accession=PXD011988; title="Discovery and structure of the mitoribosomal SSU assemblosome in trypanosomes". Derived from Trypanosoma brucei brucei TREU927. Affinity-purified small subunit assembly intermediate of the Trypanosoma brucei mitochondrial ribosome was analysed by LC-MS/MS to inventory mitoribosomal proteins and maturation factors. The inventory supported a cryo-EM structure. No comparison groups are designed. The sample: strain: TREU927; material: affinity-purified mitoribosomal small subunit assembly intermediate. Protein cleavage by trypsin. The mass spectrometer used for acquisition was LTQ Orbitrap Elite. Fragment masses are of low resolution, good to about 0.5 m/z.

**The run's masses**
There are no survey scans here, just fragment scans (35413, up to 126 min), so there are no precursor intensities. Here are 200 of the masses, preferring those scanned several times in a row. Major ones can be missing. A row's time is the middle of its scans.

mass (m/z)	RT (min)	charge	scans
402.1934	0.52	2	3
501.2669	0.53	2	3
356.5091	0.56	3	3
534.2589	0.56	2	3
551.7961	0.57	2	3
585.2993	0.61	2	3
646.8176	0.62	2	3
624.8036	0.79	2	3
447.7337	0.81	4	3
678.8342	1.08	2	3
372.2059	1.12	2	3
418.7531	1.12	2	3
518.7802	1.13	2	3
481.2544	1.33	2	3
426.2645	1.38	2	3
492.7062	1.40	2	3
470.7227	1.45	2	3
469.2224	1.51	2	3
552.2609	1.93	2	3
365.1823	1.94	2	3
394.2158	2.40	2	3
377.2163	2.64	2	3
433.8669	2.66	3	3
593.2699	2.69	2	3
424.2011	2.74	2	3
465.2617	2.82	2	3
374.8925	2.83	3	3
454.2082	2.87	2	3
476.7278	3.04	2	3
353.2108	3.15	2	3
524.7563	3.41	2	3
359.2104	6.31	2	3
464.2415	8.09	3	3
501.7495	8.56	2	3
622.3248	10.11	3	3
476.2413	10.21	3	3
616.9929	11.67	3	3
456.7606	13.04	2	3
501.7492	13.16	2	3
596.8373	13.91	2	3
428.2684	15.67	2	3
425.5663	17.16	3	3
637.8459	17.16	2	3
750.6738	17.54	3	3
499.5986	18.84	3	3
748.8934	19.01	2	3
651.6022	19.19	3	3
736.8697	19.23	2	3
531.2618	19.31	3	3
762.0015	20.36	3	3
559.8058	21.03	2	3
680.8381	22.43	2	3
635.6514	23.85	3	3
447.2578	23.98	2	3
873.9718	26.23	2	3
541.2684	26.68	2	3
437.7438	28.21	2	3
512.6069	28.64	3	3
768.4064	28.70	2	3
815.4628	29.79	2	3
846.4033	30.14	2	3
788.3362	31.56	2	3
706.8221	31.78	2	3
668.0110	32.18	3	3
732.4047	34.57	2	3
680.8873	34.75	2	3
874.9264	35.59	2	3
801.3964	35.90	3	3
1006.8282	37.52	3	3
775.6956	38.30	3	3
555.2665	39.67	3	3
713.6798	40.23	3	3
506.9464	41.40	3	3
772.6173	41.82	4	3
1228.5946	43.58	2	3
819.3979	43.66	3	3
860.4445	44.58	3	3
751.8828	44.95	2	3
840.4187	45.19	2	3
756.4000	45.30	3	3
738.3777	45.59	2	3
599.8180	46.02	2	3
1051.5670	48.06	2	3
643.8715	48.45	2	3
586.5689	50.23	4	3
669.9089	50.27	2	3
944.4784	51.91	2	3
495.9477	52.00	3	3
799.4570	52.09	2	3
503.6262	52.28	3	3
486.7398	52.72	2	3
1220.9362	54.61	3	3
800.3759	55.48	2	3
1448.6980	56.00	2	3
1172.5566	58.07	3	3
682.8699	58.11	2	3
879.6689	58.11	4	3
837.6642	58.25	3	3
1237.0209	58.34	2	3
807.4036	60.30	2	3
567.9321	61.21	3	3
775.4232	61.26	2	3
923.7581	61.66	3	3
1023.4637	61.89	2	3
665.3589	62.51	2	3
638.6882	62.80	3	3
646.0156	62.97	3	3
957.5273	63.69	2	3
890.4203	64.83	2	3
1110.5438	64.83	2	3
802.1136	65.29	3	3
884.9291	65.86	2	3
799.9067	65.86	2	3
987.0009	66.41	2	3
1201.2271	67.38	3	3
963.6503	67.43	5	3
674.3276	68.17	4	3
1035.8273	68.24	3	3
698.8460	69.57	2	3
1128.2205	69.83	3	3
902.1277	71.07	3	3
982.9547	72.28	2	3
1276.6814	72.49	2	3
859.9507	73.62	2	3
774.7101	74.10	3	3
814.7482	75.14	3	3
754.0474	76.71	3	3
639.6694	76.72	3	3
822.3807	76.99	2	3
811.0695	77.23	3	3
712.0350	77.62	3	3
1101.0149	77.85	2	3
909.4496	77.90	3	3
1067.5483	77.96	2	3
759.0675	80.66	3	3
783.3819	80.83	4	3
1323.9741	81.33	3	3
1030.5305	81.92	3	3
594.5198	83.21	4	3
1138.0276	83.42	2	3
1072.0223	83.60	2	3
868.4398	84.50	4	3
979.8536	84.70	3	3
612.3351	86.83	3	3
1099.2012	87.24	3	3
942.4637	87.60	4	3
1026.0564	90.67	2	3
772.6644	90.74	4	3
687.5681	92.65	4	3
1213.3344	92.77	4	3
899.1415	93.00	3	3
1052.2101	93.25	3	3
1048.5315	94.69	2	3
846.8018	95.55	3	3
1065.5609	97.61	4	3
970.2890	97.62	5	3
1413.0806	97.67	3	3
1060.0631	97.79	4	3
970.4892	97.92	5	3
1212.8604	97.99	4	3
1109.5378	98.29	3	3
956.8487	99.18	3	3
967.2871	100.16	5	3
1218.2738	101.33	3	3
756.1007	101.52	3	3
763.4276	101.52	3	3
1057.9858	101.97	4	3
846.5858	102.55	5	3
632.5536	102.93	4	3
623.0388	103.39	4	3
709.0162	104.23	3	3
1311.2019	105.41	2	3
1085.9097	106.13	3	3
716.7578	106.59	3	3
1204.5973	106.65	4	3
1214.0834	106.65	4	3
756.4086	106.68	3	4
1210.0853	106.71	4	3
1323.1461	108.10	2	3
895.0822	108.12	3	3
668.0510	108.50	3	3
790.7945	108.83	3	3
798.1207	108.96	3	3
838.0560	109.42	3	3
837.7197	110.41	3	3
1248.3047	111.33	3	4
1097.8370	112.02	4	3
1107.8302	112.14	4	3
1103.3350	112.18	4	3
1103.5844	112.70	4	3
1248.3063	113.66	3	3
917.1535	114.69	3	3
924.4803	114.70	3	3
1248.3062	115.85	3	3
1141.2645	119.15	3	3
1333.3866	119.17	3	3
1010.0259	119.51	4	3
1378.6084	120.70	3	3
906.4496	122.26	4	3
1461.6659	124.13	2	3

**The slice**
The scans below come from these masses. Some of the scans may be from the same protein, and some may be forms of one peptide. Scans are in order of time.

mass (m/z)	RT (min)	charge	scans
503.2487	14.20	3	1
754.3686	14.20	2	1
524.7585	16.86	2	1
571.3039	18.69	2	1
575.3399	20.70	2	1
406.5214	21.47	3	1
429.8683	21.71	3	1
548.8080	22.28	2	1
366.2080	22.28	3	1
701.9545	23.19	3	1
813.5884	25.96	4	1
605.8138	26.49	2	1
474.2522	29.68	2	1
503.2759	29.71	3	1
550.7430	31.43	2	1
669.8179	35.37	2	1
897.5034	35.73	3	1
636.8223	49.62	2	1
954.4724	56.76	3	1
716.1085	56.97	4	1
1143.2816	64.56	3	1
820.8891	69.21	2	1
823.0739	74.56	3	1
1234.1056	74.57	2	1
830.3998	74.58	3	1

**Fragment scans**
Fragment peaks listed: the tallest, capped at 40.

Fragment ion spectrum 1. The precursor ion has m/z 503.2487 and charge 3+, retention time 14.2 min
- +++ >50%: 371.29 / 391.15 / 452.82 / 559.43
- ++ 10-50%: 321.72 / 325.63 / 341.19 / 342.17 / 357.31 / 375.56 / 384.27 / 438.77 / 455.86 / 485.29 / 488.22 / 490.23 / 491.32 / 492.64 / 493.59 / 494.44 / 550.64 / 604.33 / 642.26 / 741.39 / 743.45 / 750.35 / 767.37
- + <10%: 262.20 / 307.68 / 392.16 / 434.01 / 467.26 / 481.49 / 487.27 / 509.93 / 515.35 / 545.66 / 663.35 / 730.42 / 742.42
Fragment matches: b5²⁺ 321.72 | a3 357.31 | b6²⁺ 371.29 | y6²⁺ 384.27 | y3 391.15 | y3 13C 392.16 | y7²⁺ 434.01 | b7²⁺ 452.82 | y4 490.23 | b8²⁺ 509.93 | b9²⁺ 559.43 | y5 604.33 | b5 642.26 | b6 741.39 | b6 13C 742.42 | y6-NH3 750.35 | y6 767.37
Putative peptide: VREPC(cam)VYNVSER
Confidence: good
Source protein: TRUD domain-containing protein (Tb11.02.3800, Q385G9)

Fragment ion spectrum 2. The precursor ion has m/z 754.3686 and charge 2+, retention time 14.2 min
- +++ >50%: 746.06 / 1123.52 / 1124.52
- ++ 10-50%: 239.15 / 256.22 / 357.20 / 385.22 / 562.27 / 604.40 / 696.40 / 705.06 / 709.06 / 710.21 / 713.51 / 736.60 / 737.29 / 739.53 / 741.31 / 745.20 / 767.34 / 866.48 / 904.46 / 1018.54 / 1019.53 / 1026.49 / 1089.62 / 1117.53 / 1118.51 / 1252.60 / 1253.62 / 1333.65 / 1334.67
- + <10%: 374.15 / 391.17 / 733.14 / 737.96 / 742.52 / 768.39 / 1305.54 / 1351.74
Same neutral mass as scan 1, in a different charge state and at about the same time. The peaks in common include that scan's b6, y3, y5 and y6.
Fragment matches: b2-NH3 239.15 | b2 256.22 | a3 357.20 | y3-NH3 374.15 | b3 385.22 | y3 391.17 | y9²⁺ 562.27 | y5 604.40 | y11²⁺ 705.06 | b6 741.31 | precursor-H2O²⁺ 745.20 | y6 767.34 | y6 13C 768.39 | y7 866.48 | b7 904.46 | b8 1018.54 | b8 13C 1019.53 | y8 1026.49 | b9 1117.53 | b9 13C 1118.51 | y9 1123.52 | y9 13C 1124.52 | y10 1252.60 | y10 13C 1253.62 | b11 1333.65 | b11 13C 1334.67
Putative peptide: VREPC(cam)VYNVSER
Confidence: firm
Source protein: TRUD domain-containing protein (Tb11.02.3800, Q385G9)

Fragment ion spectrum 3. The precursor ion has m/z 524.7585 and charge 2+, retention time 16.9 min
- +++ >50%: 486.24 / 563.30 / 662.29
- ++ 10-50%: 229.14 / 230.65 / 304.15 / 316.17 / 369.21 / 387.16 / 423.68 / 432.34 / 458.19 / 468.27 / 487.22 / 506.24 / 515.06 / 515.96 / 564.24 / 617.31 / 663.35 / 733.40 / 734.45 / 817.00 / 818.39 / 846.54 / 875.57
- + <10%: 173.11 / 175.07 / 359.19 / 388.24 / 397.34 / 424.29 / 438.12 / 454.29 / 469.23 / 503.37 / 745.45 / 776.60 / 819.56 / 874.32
Fragment matches: y2 304.15 | b3 316.17 | a4 359.19 | b4-H2O 369.21 | b4 387.16 | b4 13C 388.24 | y7²⁺ 423.68 | y3 432.34 | b5-H2O 468.27 | b5-H2O 13C 469.23 | b5 486.24 | b5 13C 487.22 | y4 563.30 | y4 13C 564.24 | b6 617.31 | y5 662.29 | y5 13C 663.35 | y6 733.40 | y6 13C 734.45 | b7 745.45 | y7 846.54 | b8 874.32
Putative peptide: SDLAVMQER
Confidence: firm
Source protein: TRUD domain-containing protein (Tb11.02.3800, Q385G9)

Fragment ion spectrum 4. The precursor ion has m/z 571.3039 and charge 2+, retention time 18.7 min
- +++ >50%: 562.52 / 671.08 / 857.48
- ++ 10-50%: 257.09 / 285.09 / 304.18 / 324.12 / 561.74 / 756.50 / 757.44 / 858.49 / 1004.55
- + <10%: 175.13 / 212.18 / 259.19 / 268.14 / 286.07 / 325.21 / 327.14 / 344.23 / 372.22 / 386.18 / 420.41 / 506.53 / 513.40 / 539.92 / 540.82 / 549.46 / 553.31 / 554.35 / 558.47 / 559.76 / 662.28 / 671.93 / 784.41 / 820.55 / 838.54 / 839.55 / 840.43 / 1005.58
Fragment matches: y1 175.13 | a2 257.09 | b2-NH3 268.14 | b2 285.09 | y2 304.18 | b3 386.18 | precursor-H2O²⁺ 562.52 | y6 756.50 | y6 13C 757.44 | b7-H2O 820.55 | b7 838.54 | y7-H2O 839.55 | y7 857.48 | y7 13C 858.49 | y8 1004.55 | y8 13C 1005.58
Putative peptide: HFTPLLQ(deam)ER
Confidence: firm
Source protein: NADH dehydrogenase [ubiquinone] flavoprotein 1, mitochondrial (Tb05.29K2.470, Q57VW8)

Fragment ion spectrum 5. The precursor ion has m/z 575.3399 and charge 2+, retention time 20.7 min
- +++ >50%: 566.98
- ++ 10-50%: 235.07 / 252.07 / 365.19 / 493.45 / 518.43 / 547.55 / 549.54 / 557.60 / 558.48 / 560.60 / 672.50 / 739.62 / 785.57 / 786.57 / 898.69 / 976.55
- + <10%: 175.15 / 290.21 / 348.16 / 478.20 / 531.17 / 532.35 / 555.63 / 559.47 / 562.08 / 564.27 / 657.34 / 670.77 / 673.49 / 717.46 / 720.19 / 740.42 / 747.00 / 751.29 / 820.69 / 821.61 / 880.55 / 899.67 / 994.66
Fragment matches: y1 175.15 | b2-NH3 235.07 | b2 252.07 | b3-NH3 348.16 | b3 365.19 | b4 478.20 | y9²⁺ 518.43 | y6 672.50 | y6 13C 673.49 | y7 785.57 | y7 13C 786.57 | y8-H2O 880.55 | y8 898.69 | y8 13C 899.67
Putative peptide: NHIIIEAIAR
Confidence: firm
Source protein: Short-chain dehydrogenase, putative (Tb05.30H13.140, Q57VE2)

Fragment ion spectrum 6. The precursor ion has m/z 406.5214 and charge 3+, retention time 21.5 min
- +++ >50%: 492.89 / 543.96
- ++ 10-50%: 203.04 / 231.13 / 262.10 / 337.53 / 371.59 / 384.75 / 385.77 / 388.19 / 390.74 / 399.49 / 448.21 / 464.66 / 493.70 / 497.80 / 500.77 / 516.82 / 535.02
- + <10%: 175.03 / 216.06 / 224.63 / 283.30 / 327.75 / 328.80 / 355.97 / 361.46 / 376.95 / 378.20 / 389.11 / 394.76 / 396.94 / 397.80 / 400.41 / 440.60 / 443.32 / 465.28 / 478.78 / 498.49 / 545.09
Fragment matches: y1 175.03 | b2 203.04 | y3²⁺ 224.63 | y2 262.10 | y5²⁺ 337.53 | b7²⁺ 385.77 | y3 448.21 | b8²⁺ 478.78 | y9²⁺ 543.96
Putative peptide: MAHFGPEWSR
Confidence: firm
Source protein: Uncharacterized protein (Tb11.02.0320, Q386N8)

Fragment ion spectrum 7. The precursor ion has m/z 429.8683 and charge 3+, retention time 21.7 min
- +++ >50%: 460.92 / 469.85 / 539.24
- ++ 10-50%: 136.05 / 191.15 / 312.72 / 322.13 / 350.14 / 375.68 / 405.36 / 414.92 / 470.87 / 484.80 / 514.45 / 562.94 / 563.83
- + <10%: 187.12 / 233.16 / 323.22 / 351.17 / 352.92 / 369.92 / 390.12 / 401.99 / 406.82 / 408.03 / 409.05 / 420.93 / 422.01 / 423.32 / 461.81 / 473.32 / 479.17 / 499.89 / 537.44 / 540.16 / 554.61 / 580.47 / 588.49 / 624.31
Fragment matches: imm(Y) 136.05 | y5²⁺ 312.72 | a2 322.13 | b2 350.14 | b2 13C 351.17 | y9³⁺ 375.68 | y3 390.12 | y7²⁺ 405.36 | y8²⁺ 469.85 | b3 479.17 | y9²⁺ 562.94 | y5 624.31
Putative peptide: YWEANPHWGK
Confidence: firm
Source protein: NADH dehydrogenase [ubiquinone] flavoprotein 1, mitochondrial (Tb05.29K2.470, Q57VW8)

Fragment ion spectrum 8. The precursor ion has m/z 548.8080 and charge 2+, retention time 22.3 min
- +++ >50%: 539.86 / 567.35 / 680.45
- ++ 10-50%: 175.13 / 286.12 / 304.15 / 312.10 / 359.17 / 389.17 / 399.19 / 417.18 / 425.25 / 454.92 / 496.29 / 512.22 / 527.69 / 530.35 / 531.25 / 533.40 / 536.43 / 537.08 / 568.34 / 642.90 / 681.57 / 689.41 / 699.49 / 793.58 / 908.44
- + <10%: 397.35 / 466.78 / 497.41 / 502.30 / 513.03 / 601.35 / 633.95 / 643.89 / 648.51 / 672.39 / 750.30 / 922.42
Fragment matches: y1 175.13 | b3-H2O 286.12 | b3 304.15 | y2 312.10 | a4 389.17 | y7²⁺ 397.35 | b4-H2O 399.19 | b4 417.18 | y3 425.25 | y8²⁺ 454.92 | y4 496.29 | y4 13C 497.41 | a5 502.30 | b5-H2O 512.22 | b5 530.35 | precursor-H2O²⁺ 539.86 | y5 567.35 | y5 13C 568.34 | b6 601.35 | b7 672.39 | y6 680.45 | y6 13C 681.57 | y7 793.58 | y8 908.44 | b9 922.42
Putative peptide: STDLIAAIHR
Confidence: firm
Source protein: NADH dehydrogenase [ubiquinone] flavoprotein 1, mitochondrial (Tb05.29K2.470, Q57VW8)

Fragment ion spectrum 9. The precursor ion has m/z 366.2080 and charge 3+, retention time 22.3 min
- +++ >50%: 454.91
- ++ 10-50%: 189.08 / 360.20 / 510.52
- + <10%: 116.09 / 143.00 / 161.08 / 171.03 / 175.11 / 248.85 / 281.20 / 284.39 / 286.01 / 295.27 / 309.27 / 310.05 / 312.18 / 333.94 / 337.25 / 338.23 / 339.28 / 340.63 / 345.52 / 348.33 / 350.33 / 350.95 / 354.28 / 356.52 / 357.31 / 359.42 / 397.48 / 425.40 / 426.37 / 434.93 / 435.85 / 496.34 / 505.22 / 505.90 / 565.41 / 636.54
Same neutral mass as scan 8, at another charge and at about the same time. Recurring here: that scan's y1, y2, y3, y4, y7²⁺ and y8²⁺.
Fragment matches: a2 161.08 | y1 175.11 | b2 189.08 | y2 312.18 | precursor-H2O³⁺ 360.20 | y7²⁺ 397.48 | y3 425.40 | y8²⁺ 454.91 | y4 496.34
Putative peptide: STDLIAAIHR
Confidence: firm
Source protein: NADH dehydrogenase [ubiquinone] flavoprotein 1, mitochondrial (Tb05.29K2.470, Q57VW8)

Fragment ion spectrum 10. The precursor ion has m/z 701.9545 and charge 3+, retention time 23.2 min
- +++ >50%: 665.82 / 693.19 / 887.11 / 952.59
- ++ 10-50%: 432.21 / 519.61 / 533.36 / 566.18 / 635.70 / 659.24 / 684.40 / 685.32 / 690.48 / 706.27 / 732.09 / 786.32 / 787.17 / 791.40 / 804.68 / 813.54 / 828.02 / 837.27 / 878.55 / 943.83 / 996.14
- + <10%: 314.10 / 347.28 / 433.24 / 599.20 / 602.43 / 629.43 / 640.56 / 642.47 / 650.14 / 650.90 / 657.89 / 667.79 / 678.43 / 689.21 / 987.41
Fragment matches: b3-H2O 314.10 | y5²⁺ 347.28 | y3 432.21 | y3 13C 433.24 | y8²⁺ 519.61 | y4 533.36 | y15³⁺ 635.70 | b11²⁺ or b5 642.47 | y5 693.19 | b12²⁺ 706.27 | y12²⁺ 732.09 | b13²⁺ 786.32 | y13²⁺ 813.54 | b14-H2O²⁺ 828.02 | b14²⁺ 837.27 | y7 878.55 | y14²⁺ 887.11 | y15²⁺ 952.59 | y16²⁺ 996.14
Putative peptide: LSMFYAHESC(cam)GQC(cam)TPC(cam)R
Confidence: firm
Source protein: NADH dehydrogenase [ubiquinone] flavoprotein 1, mitochondrial (Tb05.29K2.470, Q57VW8)

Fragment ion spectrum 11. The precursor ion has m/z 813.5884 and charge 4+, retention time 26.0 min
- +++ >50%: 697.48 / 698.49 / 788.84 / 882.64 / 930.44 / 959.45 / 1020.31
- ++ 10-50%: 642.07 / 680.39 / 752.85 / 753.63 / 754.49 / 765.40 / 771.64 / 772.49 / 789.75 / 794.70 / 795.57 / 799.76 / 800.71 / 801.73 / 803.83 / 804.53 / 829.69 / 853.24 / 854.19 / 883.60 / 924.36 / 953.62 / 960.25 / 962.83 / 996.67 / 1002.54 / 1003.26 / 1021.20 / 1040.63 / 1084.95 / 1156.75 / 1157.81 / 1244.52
Fragment matches: y17³⁺ 642.07 | y21³⁺ 771.64 | y22³⁺ 800.71 | y24³⁺ 853.24 | y15²⁺ 854.19 | y16²⁺ 882.64 | y27³⁺ 930.44 | y28³⁺ 959.45 | y17²⁺ 962.83 | y18²⁺ 1020.31 | y19²⁺ 1084.95 | y21²⁺ 1156.75
Putative peptide: MNESGSSASSGSEDC(cam)GMASQHPLGAEELHMR with an M+2 precursor
Confidence: tentative
Could also be: MNESGSSASSGSEDC(cam)GMASQ(deam)HPLGAEELHMR with an M+1 precursor (tentative); MN(deam)ESGSSASSGSEDC(cam)GMASQHPLGAEELHMR with an M+1 precursor (speculative)
Source protein: Uncharacterized protein (Tb11.02.0320, Q386N8)

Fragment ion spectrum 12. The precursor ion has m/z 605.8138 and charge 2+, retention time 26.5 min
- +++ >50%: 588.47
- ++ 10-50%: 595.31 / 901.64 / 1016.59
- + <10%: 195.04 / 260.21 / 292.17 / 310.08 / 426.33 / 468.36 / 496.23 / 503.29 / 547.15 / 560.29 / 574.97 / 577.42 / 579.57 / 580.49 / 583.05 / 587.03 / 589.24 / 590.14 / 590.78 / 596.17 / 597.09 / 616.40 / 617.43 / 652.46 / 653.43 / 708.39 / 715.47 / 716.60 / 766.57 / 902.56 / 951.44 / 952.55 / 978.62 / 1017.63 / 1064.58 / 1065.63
Fragment matches: b2 195.04 | y2 260.21 | b3-H2O 292.17 | b3 310.08 | a4 468.36 | b4 496.23 | y4 503.29 | b5 595.31 | y5 616.40 | y5 13C 617.43 | b6 708.39 | y6 715.47 | y6 13C 716.60 | y7 901.64 | y7 13C 902.56 | b8 951.44 | b8 13C 952.55 | y8 1016.59 | y8 13C 1017.63 | b9 1064.58 | b9 13C 1065.63
Putative peptide: GHDWVINEIK
Confidence: firm
Source protein: NADH dehydrogenase [ubiquinone] flavoprotein 1, mitochondrial (Tb05.29K2.470, Q57VW8)

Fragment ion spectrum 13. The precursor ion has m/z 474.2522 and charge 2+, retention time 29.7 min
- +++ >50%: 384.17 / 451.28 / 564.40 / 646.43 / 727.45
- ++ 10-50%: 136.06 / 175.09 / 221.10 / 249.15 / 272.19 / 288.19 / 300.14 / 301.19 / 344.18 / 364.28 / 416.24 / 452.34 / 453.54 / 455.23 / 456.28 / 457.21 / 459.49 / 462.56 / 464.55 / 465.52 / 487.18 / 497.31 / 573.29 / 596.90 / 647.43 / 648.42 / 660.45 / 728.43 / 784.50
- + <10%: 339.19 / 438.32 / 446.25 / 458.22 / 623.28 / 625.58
Fragment matches: y1 175.09 | b2 221.10 | y2 288.19 | y5²⁺ 364.28 | b3 384.17 | y3 451.28 | y3 13C 452.34 | precursor-H2O²⁺ 465.52 | b4 497.31 | y4 564.40 | b5 660.45 | y5 727.45 | y5 13C 728.43 | y6 784.50
Putative peptide: YGYIYIR
Confidence: firm
Source protein: NADH dehydrogenase [ubiquinone] flavoprotein 1, mitochondrial (Tb05.29K2.470, Q57VW8)

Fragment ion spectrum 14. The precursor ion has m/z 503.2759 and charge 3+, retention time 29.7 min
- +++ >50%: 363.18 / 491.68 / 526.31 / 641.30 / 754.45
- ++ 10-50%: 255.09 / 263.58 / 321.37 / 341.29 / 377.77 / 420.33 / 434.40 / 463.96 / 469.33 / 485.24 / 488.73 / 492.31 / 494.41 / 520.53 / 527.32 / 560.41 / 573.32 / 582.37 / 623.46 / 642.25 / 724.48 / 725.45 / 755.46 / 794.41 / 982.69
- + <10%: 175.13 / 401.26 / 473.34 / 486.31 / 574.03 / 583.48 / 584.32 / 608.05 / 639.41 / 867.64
Fragment matches: y1 175.13 | y5²⁺ 321.37 | b3 341.29 | y3 363.18 | y6²⁺ or b7²⁺ 377.77 | b8²⁺ 434.40 | y8²⁺ 463.96 | b4 469.33 | b9²⁺ 491.68 | y9²⁺ 520.53 | y4 526.31 | y4 13C 527.32 | b10²⁺ 573.32 | b5 582.37 | y10²⁺ 584.32 | b11-H2O²⁺ 608.05 | b6 639.41 | y5 641.30 | y5 13C 642.25 | b7 or y6 754.45 | b8 867.64 | b9 982.69
Putative peptide: KLVQIGDIDYSTR
Confidence: firm
Source protein: TRUD domain-containing protein (Tb11.02.3800, Q385G9)

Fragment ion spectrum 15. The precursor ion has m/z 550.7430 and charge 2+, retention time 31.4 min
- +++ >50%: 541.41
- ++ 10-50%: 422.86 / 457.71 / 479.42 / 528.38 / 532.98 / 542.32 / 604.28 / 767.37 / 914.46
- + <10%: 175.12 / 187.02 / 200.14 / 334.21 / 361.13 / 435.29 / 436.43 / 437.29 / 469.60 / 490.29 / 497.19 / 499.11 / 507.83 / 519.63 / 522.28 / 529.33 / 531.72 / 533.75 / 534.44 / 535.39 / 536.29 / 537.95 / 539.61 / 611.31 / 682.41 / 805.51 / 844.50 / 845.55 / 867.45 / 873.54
Fragment matches: y1 175.12 | b2 187.02 | b3 334.21 | y2 361.13 | y6²⁺ 457.71 | y3 490.29 | b4 497.19 | y7²⁺ 522.28 | precursor-H2O²⁺ 541.41 | y4 604.28 | b5 611.31 | y5 767.37 | y6 914.46
Putative peptide: GEFYNEWR
Confidence: firm
Source protein: NADH dehydrogenase [ubiquinone] flavoprotein 1, mitochondrial (Tb05.29K2.470, Q57VW8)

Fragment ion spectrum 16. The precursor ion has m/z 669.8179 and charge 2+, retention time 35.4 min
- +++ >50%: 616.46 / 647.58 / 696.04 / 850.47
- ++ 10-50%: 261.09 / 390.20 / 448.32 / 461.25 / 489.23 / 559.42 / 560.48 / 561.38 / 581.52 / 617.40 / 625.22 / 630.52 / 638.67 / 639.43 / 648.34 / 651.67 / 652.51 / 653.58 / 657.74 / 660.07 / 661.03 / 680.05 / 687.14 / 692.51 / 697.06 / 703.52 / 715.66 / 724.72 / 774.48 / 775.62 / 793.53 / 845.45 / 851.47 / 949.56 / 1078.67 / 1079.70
Fragment matches: b2 261.09 | b3 390.20 | y4 448.32 | a4 461.25 | b4 489.23 | y5 561.38 | precursor-H2O²⁺ 661.03 | y6 692.51 | y7 793.53 | y8 850.47 | y8 13C 851.47 | y9 949.56 | y10 1078.67 | y10 13C 1079.70
Putative peptide: MEEVGTMLDVSK
Confidence: firm
Source protein: NADH dehydrogenase [ubiquinone] flavoprotein 1, mitochondrial (Tb05.29K2.470, Q57VW8)

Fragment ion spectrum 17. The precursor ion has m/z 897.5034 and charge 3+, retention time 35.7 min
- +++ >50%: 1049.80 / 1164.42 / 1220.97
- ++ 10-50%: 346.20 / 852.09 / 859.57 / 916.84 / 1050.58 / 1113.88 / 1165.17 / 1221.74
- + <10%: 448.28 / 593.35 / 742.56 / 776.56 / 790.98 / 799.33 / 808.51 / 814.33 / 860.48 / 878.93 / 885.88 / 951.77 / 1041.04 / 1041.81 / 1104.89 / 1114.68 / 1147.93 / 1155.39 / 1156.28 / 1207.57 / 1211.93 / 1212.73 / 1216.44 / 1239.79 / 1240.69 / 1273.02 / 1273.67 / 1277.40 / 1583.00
Fragment matches: b3-H2O or b6²⁺ 346.20 | y4 448.28 | b5 593.35 | y22³⁺ 814.33 | y23³⁺ 852.09 | y8 859.57 | y8 13C 860.48 | b16²⁺ 916.84 | y17²⁺ 951.77 | y19²⁺ 1049.80 | y20²⁺ 1113.88 | y21²⁺ 1164.42 | b22²⁺ 1216.44 | y22²⁺ 1220.97 | b23²⁺ 1273.02 | y23²⁺ 1277.40
Putative peptide: HLITKPVNMQVSVIRDPNSLTSIK
Confidence: good
Source protein: TRUD domain-containing protein (Tb11.02.3800, Q385G9)

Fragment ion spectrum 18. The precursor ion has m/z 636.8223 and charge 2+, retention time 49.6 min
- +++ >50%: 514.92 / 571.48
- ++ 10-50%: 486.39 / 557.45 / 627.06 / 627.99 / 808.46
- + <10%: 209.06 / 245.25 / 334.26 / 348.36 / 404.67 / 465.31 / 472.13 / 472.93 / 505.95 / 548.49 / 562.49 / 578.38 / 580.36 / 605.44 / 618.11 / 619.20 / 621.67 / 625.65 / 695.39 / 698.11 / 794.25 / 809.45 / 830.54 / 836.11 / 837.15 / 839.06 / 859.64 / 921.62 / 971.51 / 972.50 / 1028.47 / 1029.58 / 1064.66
Fragment matches: b2 209.06 | y2 245.25 | y4 465.31 | b8²⁺ 486.39 | b9²⁺ 514.92 | b10-H2O²⁺ or b5-H2O 562.49 | b10²⁺ 571.48 | y5 578.38 | b5 580.36 | b6 695.39 | b7 808.46 | b7 13C 809.45 | y7 830.54 | b8 971.51 | b8 13C 972.50 | b9 1028.47 | b9 13C 1029.58 | y9 1064.66
Putative peptide: HASFHDLYGLL
Confidence: firm
Source protein: TRUD domain-containing protein (Tb11.02.3800, Q385G9)

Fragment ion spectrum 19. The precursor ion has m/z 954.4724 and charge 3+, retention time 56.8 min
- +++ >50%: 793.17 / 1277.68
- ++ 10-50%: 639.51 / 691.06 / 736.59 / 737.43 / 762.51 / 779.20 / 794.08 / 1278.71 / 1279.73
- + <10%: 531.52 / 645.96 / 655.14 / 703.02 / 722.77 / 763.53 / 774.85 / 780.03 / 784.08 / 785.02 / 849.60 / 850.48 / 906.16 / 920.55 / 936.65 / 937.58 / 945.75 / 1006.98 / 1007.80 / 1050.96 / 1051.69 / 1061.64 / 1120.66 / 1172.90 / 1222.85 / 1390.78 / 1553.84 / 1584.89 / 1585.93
Fragment matches: y11²⁺ 639.51 | b12-H2O²⁺ 645.96 | b12²⁺ 655.14 | b13²⁺ 736.59 | y6 762.51 | y6 13C 763.53 | b14-H2O²⁺ 784.08 | b14²⁺ 793.17 | b16²⁺ 906.16 | a9 920.55 | y8 936.65 | y9 1051.69 | b10 1061.64 | a11 1120.66 | b21²⁺ 1172.90 | y11 1277.68 | y11 13C 1278.71 | y12 1390.78 | y13 1553.84 | b14 1584.89 | b14 13C 1585.93
Putative peptide: THRGPNSVVLSC(cam)YLPEDSSPFVMLR
Confidence: good
Source protein: TRUD domain-containing protein (Tb11.02.3800, Q385G9)

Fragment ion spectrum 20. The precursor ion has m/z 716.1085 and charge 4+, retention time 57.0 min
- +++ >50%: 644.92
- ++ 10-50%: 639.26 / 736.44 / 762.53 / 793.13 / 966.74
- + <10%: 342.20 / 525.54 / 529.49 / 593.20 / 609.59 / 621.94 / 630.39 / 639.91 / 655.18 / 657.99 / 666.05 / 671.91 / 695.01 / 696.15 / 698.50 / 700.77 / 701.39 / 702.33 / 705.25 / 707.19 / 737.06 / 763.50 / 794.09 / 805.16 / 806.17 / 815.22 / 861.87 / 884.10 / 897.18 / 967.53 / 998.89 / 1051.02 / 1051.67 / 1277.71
The same neutral mass as scan 19, at another charge and at about the same time. The peaks in common include scan 19's b13²⁺, b14²⁺, y6, y9, y11 and y11²⁺.
Fragment matches: y11²⁺ 639.26 | b13²⁺ 736.44 | y6 762.53 | y6 13C 763.50 | b14²⁺ 793.13 | y9 1051.67 | y11 1277.71
Putative peptide: THRGPNSVVLSC(cam)YLPEDSSPFVMLR
Confidence: good
Source protein: TRUD domain-containing protein (Tb11.02.3800, Q385G9)

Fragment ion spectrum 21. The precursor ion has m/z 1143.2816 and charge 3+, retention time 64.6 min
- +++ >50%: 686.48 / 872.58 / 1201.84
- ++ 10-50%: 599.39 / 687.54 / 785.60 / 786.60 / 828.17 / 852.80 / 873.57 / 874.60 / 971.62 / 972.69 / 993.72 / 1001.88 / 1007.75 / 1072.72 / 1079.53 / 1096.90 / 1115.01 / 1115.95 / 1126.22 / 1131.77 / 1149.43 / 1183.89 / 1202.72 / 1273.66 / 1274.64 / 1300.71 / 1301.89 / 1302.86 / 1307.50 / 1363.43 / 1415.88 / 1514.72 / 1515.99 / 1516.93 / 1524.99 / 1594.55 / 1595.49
Fragment matches: y5 599.39 | y6 686.48 | y6 13C 687.54 | y7 785.60 | y8 872.58 | y8 13C 873.57 | y9 971.62 | a10 993.72 | b19²⁺ 1007.75 | y10 1072.72 | y11 1201.84 | y11 13C 1202.72 | y12 1300.71 | b14 or b29²⁺ 1514.72 | y14 1515.99 | y14 13C 1516.93
Putative peptide: LKPPFPANVGLYGC(cam)PTTVTNVETVSVSPTILR
Confidence: good
Source protein: NADH dehydrogenase [ubiquinone] flavoprotein 1, mitochondrial (Tb05.29K2.470, Q57VW8)

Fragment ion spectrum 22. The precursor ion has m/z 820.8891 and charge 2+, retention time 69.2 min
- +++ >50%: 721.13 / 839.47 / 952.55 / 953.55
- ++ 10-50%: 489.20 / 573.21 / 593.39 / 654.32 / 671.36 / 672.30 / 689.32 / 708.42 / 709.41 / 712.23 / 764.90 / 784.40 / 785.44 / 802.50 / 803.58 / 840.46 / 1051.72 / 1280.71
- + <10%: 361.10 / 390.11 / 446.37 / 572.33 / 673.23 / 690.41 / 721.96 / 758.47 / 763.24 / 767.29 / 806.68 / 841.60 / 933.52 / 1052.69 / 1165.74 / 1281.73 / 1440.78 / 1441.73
Fragment matches: b3 361.10 | y4 446.37 | b5-H2O 572.33 | b5-NH3 573.21 | y5 593.39 | b6-H2O 671.36 | b6-NH3 672.30 | b6-NH3 13C 673.23 | b6 689.32 | y6 708.42 | y6 13C 709.41 | y12²⁺ 721.13 | b7-H2O 784.40 | b7-NH3 785.44 | b7 802.50 | y7 839.47 | y7 13C 840.46 | b8 933.52 | y8 952.55 | y8 13C 953.55 | y9 1051.72 | y9 13C 1052.69 | y10 1165.74 | y11 1280.71 | y11 13C 1281.73 | y12 1440.78 | y12 13C 1441.73
Putative peptide: SIC(cam)DNVLMDFDALK
Confidence: firm
Source protein: NADH dehydrogenase [ubiquinone] flavoprotein 1, mitochondrial (Tb05.29K2.470, Q57VW8)

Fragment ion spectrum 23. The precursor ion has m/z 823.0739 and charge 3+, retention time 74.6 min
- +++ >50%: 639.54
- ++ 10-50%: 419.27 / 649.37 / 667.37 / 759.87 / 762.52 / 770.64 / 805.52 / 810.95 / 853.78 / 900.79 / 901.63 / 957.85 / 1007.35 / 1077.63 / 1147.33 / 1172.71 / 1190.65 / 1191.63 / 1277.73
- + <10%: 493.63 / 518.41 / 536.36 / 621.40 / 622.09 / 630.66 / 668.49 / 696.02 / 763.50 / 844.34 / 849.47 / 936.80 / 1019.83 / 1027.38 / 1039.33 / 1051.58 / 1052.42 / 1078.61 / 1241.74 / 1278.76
Against scan 19, the neutral mass is about 394.20 Da lighter. Shared peaks include scan 19's y6, y8, y9, y11 and y11²⁺. Moved by the same mass: scan 19's b10 to 667.37 (b7 here), b14 to 1190.65 (b11 here).
Fragment matches: y3 419.27 | y4 518.41 | b6-H2O 536.36 | y11²⁺ 639.54 | b7-H2O 649.37 | b7 667.37 | b7 13C 668.49 | y12²⁺ 696.02 | y6 762.52 | y6 13C 763.50 | b16-H2O²⁺ 844.34 | y7 849.47 | b16²⁺ 853.78 | y15²⁺ 900.79 | y8 936.80 | y16²⁺ 957.85 | y17²⁺ 1007.35 | y9 1051.58 | b10 1077.63 | b10 13C 1078.61 | b21²⁺ 1147.33 | b11-H2O 1172.71 | b11 1190.65 | b11 13C 1191.63 | y11 1277.73 | y11 13C 1278.76
Putative peptide: GPNSVVLSC(cam)YLPEDSSPFVMLR
Confidence: firm
Source protein: TRUD domain-containing protein (Tb11.02.3800, Q385G9)

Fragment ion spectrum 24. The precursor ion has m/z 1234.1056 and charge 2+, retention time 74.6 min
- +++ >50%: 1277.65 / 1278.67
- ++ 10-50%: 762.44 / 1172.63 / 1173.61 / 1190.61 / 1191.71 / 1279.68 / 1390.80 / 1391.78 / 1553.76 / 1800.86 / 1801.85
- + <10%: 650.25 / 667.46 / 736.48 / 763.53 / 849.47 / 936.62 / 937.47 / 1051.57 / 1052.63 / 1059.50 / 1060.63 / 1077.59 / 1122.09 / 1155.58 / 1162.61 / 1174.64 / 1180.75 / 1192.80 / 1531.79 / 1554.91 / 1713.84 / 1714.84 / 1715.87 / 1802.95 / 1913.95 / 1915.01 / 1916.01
The same neutral mass as scan 23, in a different charge state and at about the same time. Recurring here: scan 23's b7, b10, b11, y6, y7, y8, y9 and y11.
Fragment matches: b7-NH3 650.25 | b7 667.46 | b8-H2O 736.48 | y6 762.44 | y6 13C 763.53 | y7 849.47 | y8 936.62 | y8 13C 937.47 | y9 1051.57 | y9 13C 1052.63 | b10-H2O 1059.50 | b10 1077.59 | b11-H2O 1172.63 | b11-NH3 1173.61 | b11-NH3 13C 1174.64 | y10 1180.75 | b11 1190.61 | b11 13C 1191.71 | y11 1277.65 | y11 13C 1278.67 | y12 1390.80 | y12 13C 1391.78 | b14 1531.79 | y13 1553.76 | y13 13C 1554.91 | y14 1713.84 | y15 1800.86 | y15 13C 1801.85 | y16 1913.95 | y16 13C 1915.01
Putative peptide: GPNSVVLSC(cam)YLPEDSSPFVMLR
Confidence: firm
Source protein: TRUD domain-containing protein (Tb11.02.3800, Q385G9)

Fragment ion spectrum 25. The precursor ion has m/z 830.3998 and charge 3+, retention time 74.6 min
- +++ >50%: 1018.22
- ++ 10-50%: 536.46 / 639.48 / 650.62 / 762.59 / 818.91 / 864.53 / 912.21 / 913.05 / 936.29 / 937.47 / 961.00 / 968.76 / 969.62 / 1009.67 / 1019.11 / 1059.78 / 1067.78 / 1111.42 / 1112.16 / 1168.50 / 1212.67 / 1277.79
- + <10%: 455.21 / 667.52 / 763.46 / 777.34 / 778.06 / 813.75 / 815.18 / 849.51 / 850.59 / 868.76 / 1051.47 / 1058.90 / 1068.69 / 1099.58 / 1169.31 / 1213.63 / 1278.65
Fragment matches: -
Putative peptide: unassigned

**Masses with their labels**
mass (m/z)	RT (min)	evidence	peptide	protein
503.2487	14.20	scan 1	VREPC(cam)VYNVSER	TRUD domain-containing protein (Q385G9)
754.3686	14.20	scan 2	VREPC(cam)VYNVSER	TRUD domain-containing protein (Q385G9)
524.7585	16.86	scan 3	SDLAVMQER	TRUD domain-containing protein (Q385G9)
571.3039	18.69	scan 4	HFTPLLQ(deam)ER	Tb05.29K2.470
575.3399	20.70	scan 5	NHIIIEAIAR	Tb05.30H13.140
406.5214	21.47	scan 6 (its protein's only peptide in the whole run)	MAHFGPEWSR	Uncharacterized protein (Q386N8) (rests on one peptide)
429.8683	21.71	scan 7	YWEANPHWGK	Tb05.29K2.470
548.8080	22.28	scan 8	STDLIAAIHR	Tb05.29K2.470
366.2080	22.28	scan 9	STDLIAAIHR	Tb05.29K2.470
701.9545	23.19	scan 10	LSMFYAHESC(cam)GQC(cam)TPC(cam)R	Tb05.29K2.470
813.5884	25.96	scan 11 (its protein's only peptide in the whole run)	MNESGSSASSGSEDC(cam)GMASQHPLGAEELHMR with an M+2 precursor (uncertain)	Uncharacterized protein (Q386N8) (rests on one peptide)
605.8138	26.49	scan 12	GHDWVINEIK	Tb05.29K2.470
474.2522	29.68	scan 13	YGYIYIR	Tb05.29K2.470
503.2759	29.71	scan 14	KLVQIGDIDYSTR	TRUD domain-containing protein (Q385G9)
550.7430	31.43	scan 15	GEFYNEWR	Tb05.29K2.470
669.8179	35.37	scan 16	MEEVGTMLDVSK	Tb05.29K2.470
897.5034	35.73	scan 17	HLITKPVNMQVSVIRDPNSLTSIK	TRUD domain-containing protein (Q385G9)
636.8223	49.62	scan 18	HASFHDLYGLL	TRUD domain-containing protein (Q385G9)
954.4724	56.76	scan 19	THRGPNSVVLSC(cam)YLPEDSSPFVMLR	TRUD domain-containing protein (Q385G9)
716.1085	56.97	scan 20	THRGPNSVVLSC(cam)YLPEDSSPFVMLR	TRUD domain-containing protein (Q385G9)
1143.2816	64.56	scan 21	LKPPFPANVGLYGC(cam)PTTVTNVETVSVSPTILR	Tb05.29K2.470
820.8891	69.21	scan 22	SIC(cam)DNVLMDFDALK	Tb05.29K2.470
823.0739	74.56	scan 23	GPNSVVLSC(cam)YLPEDSSPFVMLR	TRUD domain-containing protein (Q385G9)
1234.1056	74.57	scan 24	GPNSVVLSC(cam)YLPEDSSPFVMLR	TRUD domain-containing protein (Q385G9)
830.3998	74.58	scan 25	unknown	-

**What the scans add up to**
- Scans 1, 2, 3, 14, 17, 18, 19, 20, 23 and 24: 7 peptides of TRUD domain-containing protein (Tb11.02.3800, Q385G9). These scans cover residues 507-564, 575-599 and 606-616 of its 616 residues.
- Scans 4, 7, 8, 9, 10, 12, 13, 15, 16, 21 and 22: 10 peptides of NADH dehydrogenase [ubiquinone] flavoprotein 1, mitochondrial (Tb05.29K2.470, Q57VW8). These scans cover residues 72-81, 154-168, 226-257, 331-344, 361-387, 407-418, 442-450 and 454-463 of its 496 residues.
- Scans 6 and 11: 2 peptides of Uncharacterized protein (Tb11.02.0320, Q386N8). These scans cover residues 93-102 and 114-144 of its 428 residues.